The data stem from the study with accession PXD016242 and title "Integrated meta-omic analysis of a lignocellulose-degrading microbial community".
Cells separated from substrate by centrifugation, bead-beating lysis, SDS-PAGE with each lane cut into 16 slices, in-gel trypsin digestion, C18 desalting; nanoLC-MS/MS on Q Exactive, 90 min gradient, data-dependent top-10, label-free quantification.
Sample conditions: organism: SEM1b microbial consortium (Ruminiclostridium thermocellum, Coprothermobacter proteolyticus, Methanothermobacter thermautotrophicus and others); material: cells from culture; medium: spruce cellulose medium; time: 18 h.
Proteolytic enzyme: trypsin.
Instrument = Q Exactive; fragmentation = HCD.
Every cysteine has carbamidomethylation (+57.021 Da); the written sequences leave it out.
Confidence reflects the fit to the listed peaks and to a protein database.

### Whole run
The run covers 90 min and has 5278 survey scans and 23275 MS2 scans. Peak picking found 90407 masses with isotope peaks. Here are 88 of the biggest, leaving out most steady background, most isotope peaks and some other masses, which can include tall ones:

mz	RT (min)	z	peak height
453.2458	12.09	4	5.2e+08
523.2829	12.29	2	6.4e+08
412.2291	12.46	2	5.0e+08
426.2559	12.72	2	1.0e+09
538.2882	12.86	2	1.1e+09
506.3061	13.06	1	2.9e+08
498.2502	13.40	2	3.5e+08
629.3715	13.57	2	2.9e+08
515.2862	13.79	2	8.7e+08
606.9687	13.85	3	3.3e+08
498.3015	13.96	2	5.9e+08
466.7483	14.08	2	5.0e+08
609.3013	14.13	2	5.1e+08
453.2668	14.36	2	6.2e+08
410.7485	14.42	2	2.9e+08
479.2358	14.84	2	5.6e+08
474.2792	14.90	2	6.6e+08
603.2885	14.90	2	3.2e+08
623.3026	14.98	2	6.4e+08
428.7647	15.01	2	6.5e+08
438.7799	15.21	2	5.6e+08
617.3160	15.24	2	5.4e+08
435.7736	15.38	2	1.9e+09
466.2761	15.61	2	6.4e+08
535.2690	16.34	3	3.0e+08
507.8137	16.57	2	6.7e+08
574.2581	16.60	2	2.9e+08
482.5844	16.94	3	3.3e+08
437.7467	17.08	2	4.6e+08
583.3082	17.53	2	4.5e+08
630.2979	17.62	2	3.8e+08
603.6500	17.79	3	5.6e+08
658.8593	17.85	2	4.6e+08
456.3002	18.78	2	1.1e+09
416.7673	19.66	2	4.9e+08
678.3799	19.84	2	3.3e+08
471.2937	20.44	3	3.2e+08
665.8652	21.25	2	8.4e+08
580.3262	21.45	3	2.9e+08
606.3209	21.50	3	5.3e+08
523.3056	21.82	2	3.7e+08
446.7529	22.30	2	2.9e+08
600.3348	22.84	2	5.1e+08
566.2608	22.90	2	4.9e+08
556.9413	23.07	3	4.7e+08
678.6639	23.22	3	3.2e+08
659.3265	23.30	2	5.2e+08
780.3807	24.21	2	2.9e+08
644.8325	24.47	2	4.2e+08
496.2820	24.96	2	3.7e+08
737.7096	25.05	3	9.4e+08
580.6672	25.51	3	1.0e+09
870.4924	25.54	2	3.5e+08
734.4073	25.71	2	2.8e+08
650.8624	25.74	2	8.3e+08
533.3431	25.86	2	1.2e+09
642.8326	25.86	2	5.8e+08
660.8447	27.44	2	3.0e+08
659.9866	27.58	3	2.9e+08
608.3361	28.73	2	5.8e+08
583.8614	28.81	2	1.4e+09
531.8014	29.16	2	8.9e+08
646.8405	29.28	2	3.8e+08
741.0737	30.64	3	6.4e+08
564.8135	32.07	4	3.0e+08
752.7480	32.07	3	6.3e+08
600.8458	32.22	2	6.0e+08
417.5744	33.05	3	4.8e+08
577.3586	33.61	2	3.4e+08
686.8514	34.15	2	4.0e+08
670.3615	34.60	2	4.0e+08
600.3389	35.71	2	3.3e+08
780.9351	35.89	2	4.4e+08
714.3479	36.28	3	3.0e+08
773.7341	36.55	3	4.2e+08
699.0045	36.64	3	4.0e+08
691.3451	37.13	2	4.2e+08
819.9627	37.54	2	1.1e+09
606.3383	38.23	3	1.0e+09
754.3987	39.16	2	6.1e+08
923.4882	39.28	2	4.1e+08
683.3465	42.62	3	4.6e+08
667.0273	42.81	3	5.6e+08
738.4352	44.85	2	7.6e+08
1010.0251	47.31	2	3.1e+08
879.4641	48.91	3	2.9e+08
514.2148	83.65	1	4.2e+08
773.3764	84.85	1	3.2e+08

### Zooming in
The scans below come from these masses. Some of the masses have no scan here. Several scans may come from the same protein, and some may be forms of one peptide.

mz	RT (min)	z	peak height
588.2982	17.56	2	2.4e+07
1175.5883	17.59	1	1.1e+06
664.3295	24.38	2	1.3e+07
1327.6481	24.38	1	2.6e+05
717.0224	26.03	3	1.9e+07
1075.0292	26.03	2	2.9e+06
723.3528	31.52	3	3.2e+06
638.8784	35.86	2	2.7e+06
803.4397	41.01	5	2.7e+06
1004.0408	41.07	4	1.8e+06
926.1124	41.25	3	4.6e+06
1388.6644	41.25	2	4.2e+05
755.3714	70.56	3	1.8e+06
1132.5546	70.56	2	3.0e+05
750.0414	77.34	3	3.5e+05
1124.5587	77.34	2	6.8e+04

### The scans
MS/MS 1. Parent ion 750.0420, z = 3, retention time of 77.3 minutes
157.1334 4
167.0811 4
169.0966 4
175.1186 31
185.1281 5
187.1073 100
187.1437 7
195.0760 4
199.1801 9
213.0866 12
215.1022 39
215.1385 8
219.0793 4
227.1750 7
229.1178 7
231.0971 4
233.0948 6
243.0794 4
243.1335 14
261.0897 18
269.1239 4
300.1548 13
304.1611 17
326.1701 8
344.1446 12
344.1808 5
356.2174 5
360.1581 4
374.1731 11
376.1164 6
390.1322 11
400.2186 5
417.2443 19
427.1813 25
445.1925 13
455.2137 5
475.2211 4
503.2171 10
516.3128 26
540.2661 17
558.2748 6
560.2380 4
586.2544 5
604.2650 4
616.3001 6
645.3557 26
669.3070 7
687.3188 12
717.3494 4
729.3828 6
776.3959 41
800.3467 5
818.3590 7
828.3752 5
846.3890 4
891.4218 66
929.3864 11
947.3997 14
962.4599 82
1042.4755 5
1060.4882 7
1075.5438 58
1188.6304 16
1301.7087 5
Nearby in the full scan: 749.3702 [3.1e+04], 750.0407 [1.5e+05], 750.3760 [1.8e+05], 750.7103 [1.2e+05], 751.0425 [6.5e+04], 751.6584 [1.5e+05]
Assignments: 175.1186: y1 +R, 304.1611: y2 +E, 417.2443: y3 +L, 516.3128: y4 +V, 645.3557: y5 +E, 776.3959: y6 +M, 891.4218: y7 +D, 962.4599: y8 +A, 1075.5438: y9 +L, 1188.6304: y10 +I, 1301.7087: y11 +L, 215.1022: b2 +DV, 344.1446: b3 +E, 445.1925: b4 +T, 558.2748: b5 +I, 687.3188: b6 +E, 818.3590: b7 +M, 947.3997: b8 +E, 1060.4882: b9 +L, 400.2186: y3-NH3, 427.1813: b4-H2O, 540.2661: b5-H2O, 669.3070: b6-H2O, 800.3467: b7-H2O, 929.3864: b8-H2O, 1042.4755: b9-H2O, 187.1073: a2, 157.1334: internal LA-CO, 185.1281: internal LA, 187.1437: internal TI-CO, 199.1801: internal LI-CO, 213.0866: internal ET-H2O, 215.1385: internal TI, 227.1750: internal LI, 229.1178: internal VE, 231.0971: internal ET, 233.0948: internal EM-CO, 243.0794: internal EM-H2O, 243.1335: internal IE, 261.0897: internal EM, 300.1548: internal LAD, 326.1701: internal ETI-H2O, 344.1808: internal ETI, 356.2174: internal ELI, 360.1581: internal MEV, 374.1731: internal IEM, 376.1164: internal DME, 390.1322: internal EME, 475.2211: internal TIEM, 503.2171: internal IEME
Proposed peptides:
1) DVETIEMELILADMEVLER - 0.99

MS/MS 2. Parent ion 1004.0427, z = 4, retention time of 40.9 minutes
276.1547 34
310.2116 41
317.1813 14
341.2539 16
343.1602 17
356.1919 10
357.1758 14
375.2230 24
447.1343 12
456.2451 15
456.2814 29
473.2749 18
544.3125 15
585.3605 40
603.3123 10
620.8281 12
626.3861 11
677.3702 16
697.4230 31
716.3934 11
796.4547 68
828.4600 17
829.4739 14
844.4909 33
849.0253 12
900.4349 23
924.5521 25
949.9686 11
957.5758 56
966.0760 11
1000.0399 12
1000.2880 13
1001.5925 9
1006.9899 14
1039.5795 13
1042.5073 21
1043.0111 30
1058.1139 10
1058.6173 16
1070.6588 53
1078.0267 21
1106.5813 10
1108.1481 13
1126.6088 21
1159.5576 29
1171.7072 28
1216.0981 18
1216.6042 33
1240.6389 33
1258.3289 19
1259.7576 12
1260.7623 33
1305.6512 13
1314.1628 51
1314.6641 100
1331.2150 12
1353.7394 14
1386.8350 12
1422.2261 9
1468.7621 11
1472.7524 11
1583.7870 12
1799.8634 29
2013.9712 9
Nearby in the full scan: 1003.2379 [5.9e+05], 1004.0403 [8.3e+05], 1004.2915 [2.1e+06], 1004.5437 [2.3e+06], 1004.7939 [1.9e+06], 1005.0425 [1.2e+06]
Assignments: 276.1547: y2 +EK, 375.2230: y3 +V, 585.3605: y5 +PL, 796.4547: y7 +PN, 924.5521: y8 +K, 1039.5795: y9 +D, 1126.6088: y10 +S, 620.8281: y11^2 +N, 1353.7394: y12 +I, 677.3702: y12^2, 1468.7621: y13 +D, 1583.7870: y14 +D, 1799.8634: y16 +SE, 900.4349: y16^2, 949.9686: y17^2 +V, 1006.9899: y18^2 +N, 1042.5073: y19^2 +A, 1078.0267: y20^2 +A, 1159.5576: y21^2 +Y, 1216.0981: y22^2 +L, 1314.1628: y24^2 +PV, 341.2539: b3 +KIV, 456.2814: b4 +D, 697.4230: b6 +QL, 844.4909: b7 +F, 957.5758: b8 +L, 1070.6588: b9 +L, 1171.7072: b10 +T, 1386.8350: b12 +SK, 1058.1139: b19^2, 1305.6512: y24-NH3^2, 310.2116: internal PVL, 317.1813: internal TSK, 343.1602: internal VDQ, 356.1919: internal AANV, 357.1758: internal DQL, 447.1343: internal SEDD, 456.2451: internal IVDQ, 473.2749: internal PVLY, 544.3125: internal PVLYA, 1043.0111: y19^2 isotope, 1058.6173: b19^2 isotope, 1216.6042: y22^2 isotope, 1314.6641: y24^2 isotope
Proposed peptides:
1) KIVDQLFLLTSKPVLYAANVSEDDINSDKPNPLVEK - 0.99

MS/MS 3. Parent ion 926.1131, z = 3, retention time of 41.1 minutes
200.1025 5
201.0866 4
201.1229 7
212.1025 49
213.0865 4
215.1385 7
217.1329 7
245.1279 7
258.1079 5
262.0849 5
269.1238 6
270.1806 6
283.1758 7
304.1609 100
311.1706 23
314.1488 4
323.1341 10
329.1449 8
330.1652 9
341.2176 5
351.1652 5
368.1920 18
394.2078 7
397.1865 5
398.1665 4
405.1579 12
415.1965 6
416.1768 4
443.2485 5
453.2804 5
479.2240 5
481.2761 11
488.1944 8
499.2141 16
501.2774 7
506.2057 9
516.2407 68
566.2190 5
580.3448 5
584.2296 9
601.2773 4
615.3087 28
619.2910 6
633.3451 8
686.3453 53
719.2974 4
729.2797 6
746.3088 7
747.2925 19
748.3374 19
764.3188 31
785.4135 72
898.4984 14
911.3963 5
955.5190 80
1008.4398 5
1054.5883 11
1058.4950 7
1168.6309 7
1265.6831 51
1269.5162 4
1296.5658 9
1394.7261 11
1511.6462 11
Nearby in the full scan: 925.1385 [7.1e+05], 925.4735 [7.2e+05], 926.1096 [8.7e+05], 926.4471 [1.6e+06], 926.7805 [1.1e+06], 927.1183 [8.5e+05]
Assignments: 304.1609: y2 +ER, 516.2407: y4 +PD, 615.3087: y5 +V, 686.3453: y6 +A, 785.4135: y7 +V, 898.4984: y8 +I, 955.5190: y9 +G, 1054.5883: y10 +V, 1168.6309: y11 +N, 1265.6831: y12 +P, 633.3451: y12^2, 1394.7261: y13 +E, 200.1025: b3 +AGA, 329.1449: b4 +E, 416.1768: b5 +S, 764.3188: b8 +ANY, 1008.4398: b10 +PF, 1269.5162: b12 +CT, 1511.6462: b14 +IE, 499.2141: y4-NH3, 398.1665: b5-H2O, 584.2296: b7-NH3, 746.3088: b8-H2O, 747.2925: b8-NH3, 201.0866: internal AE, 212.1025: internal PN, 213.0865: internal PD, 215.1385: internal TI, 217.1329: internal PF-CO, 245.1279: internal PF, 258.1079: internal GAE, 262.0849: internal CT, 270.1806: internal VGI, 311.1706: internal PNV, 341.2176: internal GIVA, 368.1920: internal PNVG, 405.1579: internal PFC, 481.2761: internal PNVGI, 506.2057: internal PFCT, 580.3448: internal PNVGIV, 619.2910: internal PFCTI, 748.3374: internal PFCTIE
Proposed peptides:
1) AGAESANYPFCTIEPNVGIVAVPDER - 0.99

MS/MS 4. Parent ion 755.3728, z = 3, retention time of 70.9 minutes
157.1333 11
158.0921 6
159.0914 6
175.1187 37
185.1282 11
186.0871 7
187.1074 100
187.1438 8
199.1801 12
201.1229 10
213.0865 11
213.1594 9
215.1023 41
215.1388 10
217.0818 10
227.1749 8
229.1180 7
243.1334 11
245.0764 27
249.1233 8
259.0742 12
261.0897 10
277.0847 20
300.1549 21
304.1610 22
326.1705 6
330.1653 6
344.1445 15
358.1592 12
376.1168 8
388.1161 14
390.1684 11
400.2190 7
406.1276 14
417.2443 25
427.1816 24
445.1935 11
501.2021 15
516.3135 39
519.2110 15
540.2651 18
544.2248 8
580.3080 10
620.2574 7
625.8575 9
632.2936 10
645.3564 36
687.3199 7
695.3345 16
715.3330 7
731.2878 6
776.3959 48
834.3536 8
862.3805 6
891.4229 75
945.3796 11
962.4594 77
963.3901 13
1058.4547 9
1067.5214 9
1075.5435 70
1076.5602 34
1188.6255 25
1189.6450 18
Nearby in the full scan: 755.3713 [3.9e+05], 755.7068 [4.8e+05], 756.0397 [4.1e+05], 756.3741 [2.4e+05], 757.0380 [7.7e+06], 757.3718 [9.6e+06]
Relative to scan 1, the neutral mass is about 15.99 Da heavier. Recurring here: scan 1's y3, y4, y5, y6, y7, y8, y9 and y10. Shifted by that mass: scan 1's b7 to 834.3536, b8 to 963.3901.
Assignments: 175.1187: y1 +R, 304.1610: y2 +E, 417.2443: y3 +L, 516.3135: y4 +V, 645.3564: y5 +E, 776.3959: y6 +M, 891.4229: y7 +D, 962.4594: y8 +A, 1075.5435: y9 +L, 1188.6255: y10 +I, 215.1023: b2 +DV, 344.1445: b3 +E, 445.1935: b4 +T, 687.3199: b6 +IE, 834.3536: b7 +M[Oxidation], 963.3901: b8 +E, 158.0921: y1-NH3, 400.2190: y3-NH3, 427.1816: b4-H2O, 540.2651: b5-H2O, 945.3796: b8-H2O, 187.1074: a2, 157.1333: internal LA-CO, 185.1282: internal LA, 187.1438: internal TI-CO, 199.1801: internal LI-CO, 201.1229: internal VE-CO, 213.1594: internal VL, 215.1388: internal TI, 227.1749: internal LI, 229.1180: internal VE, 243.1334: internal IE, 259.0742: internal EM[Oxidation]-H2O, 261.0897: internal ME, 277.0847: internal EM[Oxidation], 300.1549: internal LAD, 330.1653: internal VET, 376.1168: internal DME, 388.1161: internal EM[Oxidation]E-H2O, 390.1684: internal IEM[Oxidation], 406.1276: internal EM[Oxidation]E, 519.2110: internal IEM[Oxidation]E
Proposed peptides:
1) DVETIEM[Oxidation]ELILADMEVLER - 0.99
Looks chimeric with: DEIADIIGQITTNWDFNTAK, 3+, precursor 755.71. Ions: 245.0764: b2, 358.1592: b3, 544.2248: b5, 580.3080: y5, 695.3345: y6

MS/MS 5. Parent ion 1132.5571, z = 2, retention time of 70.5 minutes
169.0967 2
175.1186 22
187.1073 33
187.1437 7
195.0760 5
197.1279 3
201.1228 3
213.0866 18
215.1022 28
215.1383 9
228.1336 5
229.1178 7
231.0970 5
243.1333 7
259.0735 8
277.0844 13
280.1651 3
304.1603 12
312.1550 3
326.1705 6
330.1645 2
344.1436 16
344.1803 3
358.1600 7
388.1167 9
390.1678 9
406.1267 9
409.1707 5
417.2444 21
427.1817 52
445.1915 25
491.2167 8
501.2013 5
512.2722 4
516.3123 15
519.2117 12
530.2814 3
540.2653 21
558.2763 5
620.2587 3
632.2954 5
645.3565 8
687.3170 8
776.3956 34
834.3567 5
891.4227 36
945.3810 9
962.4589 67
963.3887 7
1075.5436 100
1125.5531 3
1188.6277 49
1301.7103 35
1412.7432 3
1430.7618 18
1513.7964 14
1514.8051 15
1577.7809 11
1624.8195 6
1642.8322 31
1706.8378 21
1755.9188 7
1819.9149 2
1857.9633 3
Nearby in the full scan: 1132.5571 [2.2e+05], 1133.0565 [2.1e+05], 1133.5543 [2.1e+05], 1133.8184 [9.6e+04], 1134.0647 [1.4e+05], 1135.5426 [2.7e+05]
Same neutral mass as scan 4, in a different charge state and at about the same time. Recurring here: scan 4's y3, y4, y5, y6, y7, y8, y9 and y10.
Assignments: 175.1186: y1 +R, 304.1603: y2 +E, 417.2444: y3 +L, 516.3123: y4 +V, 645.3565: y5 +E, 776.3956: y6 +M, 891.4227: y7 +D, 962.4589: y8 +A, 1075.5436: y9 +L, 1188.6277: y10 +I, 1301.7103: y11 +L, 1430.7618: y12 +E, 1577.7809: y13 +M[Oxidation], 1706.8378: y14 +E, 1819.9149: y15 +I, 215.1022: b2 +DV, 344.1436: b3 +E, 445.1915: b4 +T, 558.2763: b5 +I, 687.3170: b6 +E, 834.3567: b7 +M[Oxidation], 963.3887: b8 +E, 1412.7432: y12-H2O, 1513.7964: y13-CH4SO, 1642.8322: y14-CH4SO, 1755.9188: y15-CH4SO, 427.1817: b4-H2O, 540.2653: b5-H2O, 945.3810: b8-H2O, 187.1073: a2, 530.2814: a5, 187.1437: internal TI-CO, 197.1279: internal TI-H2O, 201.1228: internal VE-CO, 213.0866: internal ET-H2O, 215.1383: internal TI, 229.1178: internal VE, 231.0970: internal ET, 243.1333: internal IE, 259.0735: internal EM[Oxidation]-H2O, 277.0844: internal EM[Oxidation], 312.1550: internal VET-H2O, 326.1705: internal ETI-H2O, 330.1645: internal VET, 344.1803: internal ETI, 388.1167: internal EM[Oxidation]E-H2O, 390.1678: internal IEM[Oxidation], 406.1267: internal EM[Oxidation]E, 491.2167: internal TIEM[Oxidation], 519.2117: internal IEM[Oxidation]E, 1514.8051: y13-CH4SO isotope
Proposed peptides:
1) DVETIEM[Oxidation]ELILADMEVLER - 0.99

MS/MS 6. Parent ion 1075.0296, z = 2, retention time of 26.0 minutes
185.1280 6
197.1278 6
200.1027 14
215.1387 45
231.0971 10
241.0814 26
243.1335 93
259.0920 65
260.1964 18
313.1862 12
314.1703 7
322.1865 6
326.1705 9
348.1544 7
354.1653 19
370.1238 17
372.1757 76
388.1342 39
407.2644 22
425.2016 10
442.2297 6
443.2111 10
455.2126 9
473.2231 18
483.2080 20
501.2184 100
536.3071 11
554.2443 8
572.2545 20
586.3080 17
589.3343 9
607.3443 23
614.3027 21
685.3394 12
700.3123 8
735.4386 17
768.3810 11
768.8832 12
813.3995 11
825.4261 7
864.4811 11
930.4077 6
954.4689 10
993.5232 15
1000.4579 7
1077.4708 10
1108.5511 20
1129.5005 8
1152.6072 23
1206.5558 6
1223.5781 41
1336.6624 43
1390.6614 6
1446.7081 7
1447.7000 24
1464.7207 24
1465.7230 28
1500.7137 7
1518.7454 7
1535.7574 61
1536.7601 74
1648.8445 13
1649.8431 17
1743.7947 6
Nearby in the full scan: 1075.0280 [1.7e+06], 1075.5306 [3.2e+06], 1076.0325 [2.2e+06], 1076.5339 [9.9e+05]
Assignments: 260.1964: y2 +LK, 407.2644: y3 +F, 536.3071: y4 +E, 607.3443: y5 +A, 735.4386: y6 +K, 864.4811: y7 +E, 993.5232: y8 +E, 1108.5511: y9 +D, 1223.5781: y10 +D, 1336.6624: y11 +L, 1464.7207: y12 +Q, 1535.7574: y13 +A, 768.3810: y13^2, 1648.8445: y14 +I, 243.1335: b2 +IE, 372.1757: b3 +E, 501.2184: b4 +E, 614.3027: b5 +I, 685.3394: b6 +A, 813.3995: b7 +Q, 589.3343: y5-H2O, 1206.5558: y10-NH3, 1446.7081: y12-H2O, 1447.7000: y12-NH3, 354.1653: b3-H2O, 483.2080: b4-H2O, 215.1387: a2, 473.2231: a4, 586.3080: a5, 185.1280: internal IA, 200.1027: internal AQ, 231.0971: internal EE-CO, 241.0814: internal EE-H2O, 259.0920: internal EE, 313.1862: internal IAQ, 314.1703: internal EIA, 348.1544: internal AEF, 370.1238: internal EEE-H2O, 388.1342: internal EEE, 442.2297: internal EIAQ, 443.2111: internal EEIA, 768.8832: y13^2 isotope, 1465.7230: y12 isotope, 1536.7601: y13 isotope, 1649.8431: y14 isotope
Proposed peptides:
1) IEEEIAQLDDEEKAEFLK - 0.99

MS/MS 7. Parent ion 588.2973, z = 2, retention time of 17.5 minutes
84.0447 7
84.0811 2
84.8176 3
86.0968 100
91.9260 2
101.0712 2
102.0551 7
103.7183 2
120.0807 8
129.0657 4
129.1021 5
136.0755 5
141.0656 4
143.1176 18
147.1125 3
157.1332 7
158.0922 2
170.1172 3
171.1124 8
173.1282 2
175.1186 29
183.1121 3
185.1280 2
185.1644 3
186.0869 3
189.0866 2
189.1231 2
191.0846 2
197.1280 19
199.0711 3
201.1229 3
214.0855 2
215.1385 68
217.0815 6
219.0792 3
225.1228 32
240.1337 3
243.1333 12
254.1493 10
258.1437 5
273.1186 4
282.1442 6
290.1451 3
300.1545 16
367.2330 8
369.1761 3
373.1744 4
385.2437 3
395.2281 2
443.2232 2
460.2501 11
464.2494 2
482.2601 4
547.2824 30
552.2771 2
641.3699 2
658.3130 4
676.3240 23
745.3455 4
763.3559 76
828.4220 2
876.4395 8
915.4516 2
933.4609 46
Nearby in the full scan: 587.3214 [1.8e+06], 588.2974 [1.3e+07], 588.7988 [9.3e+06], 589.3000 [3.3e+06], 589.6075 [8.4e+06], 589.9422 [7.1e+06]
Assignments: 175.1186: y1 +R, 290.1451: y2 +D, 460.2501: y4 +GL, 547.2824: y5 +S, 676.3240: y6 +E, 763.3559: y7 +S, 876.4395: y8 +L, 933.4609: y9 +G, 243.1333: b2 +EL, 300.1545: b3 +G, 158.0922: y1-NH3, 273.1186: y2-NH3, 443.2232: y4-NH3, 658.3130: y6-H2O, 745.3455: y7-H2O, 373.1744: y7-H2O^2, 915.4516: y9-H2O, 225.1228: b2-H2O, 282.1442: b3-H2O, 395.2281: b4-H2O, 482.2601: b5-H2O, 102.0551: a1, 215.1385: a2, 143.1176: internal LG-CO, 171.1124: internal LG, 173.1282: internal LS-CO, 183.1121: internal LS-H2O, 189.0866: internal SE-CO, 199.0711: internal SE-H2O, 201.1229: internal LS, 217.0815: internal SE, 240.1337: internal GLS-H2O, 258.1437: internal GLS, 84.0447: immonium E-H2O, 86.0968: immonium L/I
Proposed peptides:
1) ELGLSESGLDR - 0.99

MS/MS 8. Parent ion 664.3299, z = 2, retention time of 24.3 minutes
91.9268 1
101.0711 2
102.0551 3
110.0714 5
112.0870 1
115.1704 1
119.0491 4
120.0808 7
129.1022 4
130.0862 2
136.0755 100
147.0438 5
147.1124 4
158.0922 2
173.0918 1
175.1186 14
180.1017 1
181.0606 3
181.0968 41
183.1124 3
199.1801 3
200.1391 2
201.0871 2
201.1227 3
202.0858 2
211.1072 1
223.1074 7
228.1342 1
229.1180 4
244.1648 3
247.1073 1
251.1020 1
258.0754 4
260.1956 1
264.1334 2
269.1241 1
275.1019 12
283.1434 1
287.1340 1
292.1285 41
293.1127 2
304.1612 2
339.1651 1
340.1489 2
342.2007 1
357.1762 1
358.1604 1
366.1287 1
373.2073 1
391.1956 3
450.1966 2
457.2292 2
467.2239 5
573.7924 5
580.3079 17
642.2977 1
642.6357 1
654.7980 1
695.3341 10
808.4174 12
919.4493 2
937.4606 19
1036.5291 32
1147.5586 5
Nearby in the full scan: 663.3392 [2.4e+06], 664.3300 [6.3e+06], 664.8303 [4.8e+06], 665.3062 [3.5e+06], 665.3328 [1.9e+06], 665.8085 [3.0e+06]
Assignments: 175.1186: y1 +R, 304.1612: y2 +E, 467.2239: y3 +Y, 580.3079: y4 +I, 695.3341: y5 +D, 808.4174: y6 +L, 937.4606: y7 +E, 1036.5291: y8 +V, 292.1285: b2 +YQ, 391.1956: b3 +V, 158.0922: y1-NH3, 287.1340: y2-NH3, 450.1966: y3-NH3, 339.1651: y5-H2O^2, 919.4493: y7-H2O, 1147.5586: y9-NH3, 573.7924: y9-H2O^2, 275.1019: b2-NH3, 264.1334: a2, 200.1391: internal QV-CO, 201.1227: internal VE-CO, 211.1072: internal VE-H2O, 228.1342: internal QV, 229.1180: internal VE, 293.1127: internal YE, 340.1489: internal ELD-H2O, 342.2007: internal VEL, 357.1762: internal QVE, 358.1604: internal ELD, 457.2292: internal VELD, 101.0711: immonium Q, 102.0551: immonium E, 112.0870: immonium R-NH3, 136.0755: immonium Y
Proposed peptides:
1) YQVELDIYER - 0.99

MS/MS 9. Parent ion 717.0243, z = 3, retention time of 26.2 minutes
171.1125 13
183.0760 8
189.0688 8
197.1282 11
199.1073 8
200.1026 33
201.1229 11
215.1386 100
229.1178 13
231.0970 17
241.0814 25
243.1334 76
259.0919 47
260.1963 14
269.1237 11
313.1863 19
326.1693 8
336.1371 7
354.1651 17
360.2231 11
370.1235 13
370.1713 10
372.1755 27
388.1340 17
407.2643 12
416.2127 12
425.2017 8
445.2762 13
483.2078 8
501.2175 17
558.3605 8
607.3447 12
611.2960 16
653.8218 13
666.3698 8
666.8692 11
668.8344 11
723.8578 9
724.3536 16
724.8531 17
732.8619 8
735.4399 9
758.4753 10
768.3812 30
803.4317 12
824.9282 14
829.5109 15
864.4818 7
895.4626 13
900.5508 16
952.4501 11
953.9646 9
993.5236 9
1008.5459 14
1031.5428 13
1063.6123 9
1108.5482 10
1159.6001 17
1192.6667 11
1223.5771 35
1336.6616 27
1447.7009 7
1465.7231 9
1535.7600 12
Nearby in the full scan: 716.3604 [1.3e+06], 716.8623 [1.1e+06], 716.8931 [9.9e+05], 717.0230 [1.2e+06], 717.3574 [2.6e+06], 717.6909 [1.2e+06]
Same neutral mass as scan 6, in a different charge state and at about the same time. Shared peaks include scan 6's y6, y7, y8, y9, y10, y11, y13 and y13^2.
Assignments: 260.1963: y2 +LK, 407.2643: y3 +F, 607.3447: y5 +AE, 735.4399: y6 +K, 864.4818: y7 +E, 993.5236: y8 +E, 1108.5482: y9 +D, 1223.5771: y10 +D, 1336.6616: y11 +L, 668.8344: y11^2, 732.8619: y12^2 +Q, 1535.7600: y13 +A, 768.3812: y13^2, 824.9282: y14^2 +I, 953.9646: y16^2 +EE, 243.1334: b2 +IE, 372.1755: b3 +E, 501.2175: b4 +E, 1447.7009: y12-NH3, 723.8578: y12-H2O^2, 724.3536: y12-NH3^2, 354.1651: b3-H2O, 483.2078: b4-H2O, 215.1386: a2, 200.1026: internal AQ, 201.1229: internal LD-CO, 229.1178: internal LD, 231.0970: internal EE-CO, 241.0814: internal EE-H2O, 259.0919: internal EE, 313.1863: internal IAQ, 370.1235: internal EEE-H2O, 388.1340: internal EEE, 724.8531: y12-NH3^2 isotope
Proposed peptides:
1) IEEEIAQLDDEEKAEFLK - 0.99

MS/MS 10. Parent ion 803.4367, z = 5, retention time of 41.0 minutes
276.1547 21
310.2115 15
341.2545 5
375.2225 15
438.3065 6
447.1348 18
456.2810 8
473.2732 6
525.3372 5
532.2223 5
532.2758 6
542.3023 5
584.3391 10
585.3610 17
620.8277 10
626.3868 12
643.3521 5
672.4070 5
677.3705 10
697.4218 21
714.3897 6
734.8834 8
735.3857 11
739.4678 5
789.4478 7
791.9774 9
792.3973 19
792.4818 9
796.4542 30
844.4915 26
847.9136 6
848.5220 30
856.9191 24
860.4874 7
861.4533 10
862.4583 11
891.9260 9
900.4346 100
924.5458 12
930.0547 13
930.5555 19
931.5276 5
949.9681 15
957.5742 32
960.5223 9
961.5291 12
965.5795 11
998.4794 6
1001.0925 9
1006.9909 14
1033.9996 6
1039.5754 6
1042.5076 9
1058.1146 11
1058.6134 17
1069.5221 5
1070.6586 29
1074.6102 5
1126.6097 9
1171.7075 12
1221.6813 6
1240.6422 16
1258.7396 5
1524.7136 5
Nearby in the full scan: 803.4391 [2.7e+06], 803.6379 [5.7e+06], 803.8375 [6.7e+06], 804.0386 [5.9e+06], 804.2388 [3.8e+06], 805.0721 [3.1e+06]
The same neutral mass as scan 2, at another charge and at about the same time. Shared peaks include scan 2's y9, y10, y11^2, y12^2, y16^2, y17^2, y18^2 and y19^2.
Assignments: 276.1547: y2 +EK, 375.2225: y3 +V, 585.3610: y5 +PL, 796.4542: y7 +PN, 924.5458: y8 +K, 1039.5754: y9 +D, 1126.6097: y10 +S, 1240.6422: y11 +N, 620.8277: y11^2, 677.3705: y12^2 +I, 734.8834: y13^2 +D, 792.3973: y14^2 +D, 856.9191: y15^2 +E, 900.4346: y16^2 +S, 949.9681: y17^2 +V, 1006.9909: y18^2 +N, 1042.5076: y19^2 +A, 735.3857: y33^5, 341.2545: b3 +KIV, 456.2810: b4 +D, 584.3391: b5 +Q, 697.4218: b6 +L, 844.4915: b7 +F, 957.5742: b8 +L, 1070.6586: b9 +L, 1171.7075: b10 +T, 1258.7396: b11 +S, 791.9774: b14^2 +KPV, 848.5220: b15^2 +L, 930.0547: b16^2 +Y, 965.5795: b17^2 +A, 1001.0925: b18^2 +A, 1058.1146: b19^2 +N, 847.9136: y15-H2O^2, 891.9260: y16-NH3^2, 998.4794: y18-NH3^2, 1033.9996: y19-NH3^2, 1069.5221: y20-NH3^2, 310.2115: internal PVL, 438.3065: internal KPVL, 447.1348: internal SEDD, 473.2732: internal PVLY, 792.4818: b14^2 isotope, 930.5555: b16^2 isotope, 1058.6134: b19^2 isotope
Proposed peptides:
1) KIVDQLFLLTSKPVLYAANVSEDDINSDKPNPLVEK - 0.99

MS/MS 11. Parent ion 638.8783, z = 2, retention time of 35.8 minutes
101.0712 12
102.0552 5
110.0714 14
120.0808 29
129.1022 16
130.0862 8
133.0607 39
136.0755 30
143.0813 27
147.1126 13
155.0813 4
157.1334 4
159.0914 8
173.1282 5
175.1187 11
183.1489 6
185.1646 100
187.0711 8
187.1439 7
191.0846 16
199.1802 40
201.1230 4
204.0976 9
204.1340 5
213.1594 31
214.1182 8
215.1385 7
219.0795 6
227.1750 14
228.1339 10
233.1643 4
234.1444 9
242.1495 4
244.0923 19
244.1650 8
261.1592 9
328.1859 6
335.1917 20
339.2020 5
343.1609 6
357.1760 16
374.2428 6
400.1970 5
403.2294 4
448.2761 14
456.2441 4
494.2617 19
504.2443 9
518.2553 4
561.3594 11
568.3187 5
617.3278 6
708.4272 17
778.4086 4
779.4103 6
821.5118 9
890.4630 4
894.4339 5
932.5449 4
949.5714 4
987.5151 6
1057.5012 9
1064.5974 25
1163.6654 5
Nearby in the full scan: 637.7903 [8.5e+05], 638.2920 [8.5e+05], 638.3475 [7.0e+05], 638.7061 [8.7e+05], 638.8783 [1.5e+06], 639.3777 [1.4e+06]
Assignments: 147.1126: y1 +K, 234.1444: y2 +S, 335.1917: y3 +T, 448.2761: y4 +L, 561.3594: y5 +L, 708.4272: y6 +F, 821.5118: y7 +L, 949.5714: y8 +Q, 1064.5974: y9 +D, 1163.6654: y10 +V, 213.1594: b2 +IV, 328.1859: b3 +D, 456.2441: b4 +Q, 129.1022: y1-H2O, 130.0862: y1-NH3, 932.5449: y8-NH3, 185.1646: a2, 343.1609: internal VDQ, 357.1760: internal DQL, 374.2428: internal LFL, 504.2443: internal DQLF, 101.0712: immonium Q, 120.0808: immonium F
Proposed peptides:
1) IVDQLFLLTSK - 0.99

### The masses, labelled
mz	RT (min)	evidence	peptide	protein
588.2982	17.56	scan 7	ELGLSESGLDR	ychF
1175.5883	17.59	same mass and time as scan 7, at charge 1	ELGLSESGLDR	ychF
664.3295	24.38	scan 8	YQVELDIYER	ychF
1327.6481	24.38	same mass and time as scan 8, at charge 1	YQVELDIYER	ychF
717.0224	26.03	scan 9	IEEEIAQLDDEEKAEFLK	ychF
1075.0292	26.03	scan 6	IEEEIAQLDDEEKAEFLK	ychF
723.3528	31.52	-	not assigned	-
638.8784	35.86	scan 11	IVDQLFLLTSK	ychF
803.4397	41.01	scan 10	KIVDQLFLLTSKPVLYAANVSEDDINSDKPNPLVEK	ychF
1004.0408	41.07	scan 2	KIVDQLFLLTSKPVLYAANVSEDDINSDKPNPLVEK	ychF
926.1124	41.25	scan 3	AGAESANYPFCTIEPNVGIVAVPDER	ychF
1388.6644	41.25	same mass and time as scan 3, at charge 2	AGAESANYPFCTIEPNVGIVAVPDER	ychF
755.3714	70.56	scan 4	DVETIEM[Oxidation]ELILADMEVLER	ychF
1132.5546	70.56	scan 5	DVETIEM[Oxidation]ELILADMEVLER	ychF
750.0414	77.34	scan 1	DVETIEMELILADMEVLER	ychF
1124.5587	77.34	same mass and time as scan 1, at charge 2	DVETIEMELILADMEVLER	ychF

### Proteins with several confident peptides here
- Scans 1, 2, 3, 4, 5, 6, 7, 8, 9, 10 and 11: 7 peptides of Ribosome-binding ATPase YchF (ychF, A3DDT2, Acetivibrio thermocellus). These scans cover residues 23-48, 122-140, 156-165, 187-222 and 241-269 of its 364 residues.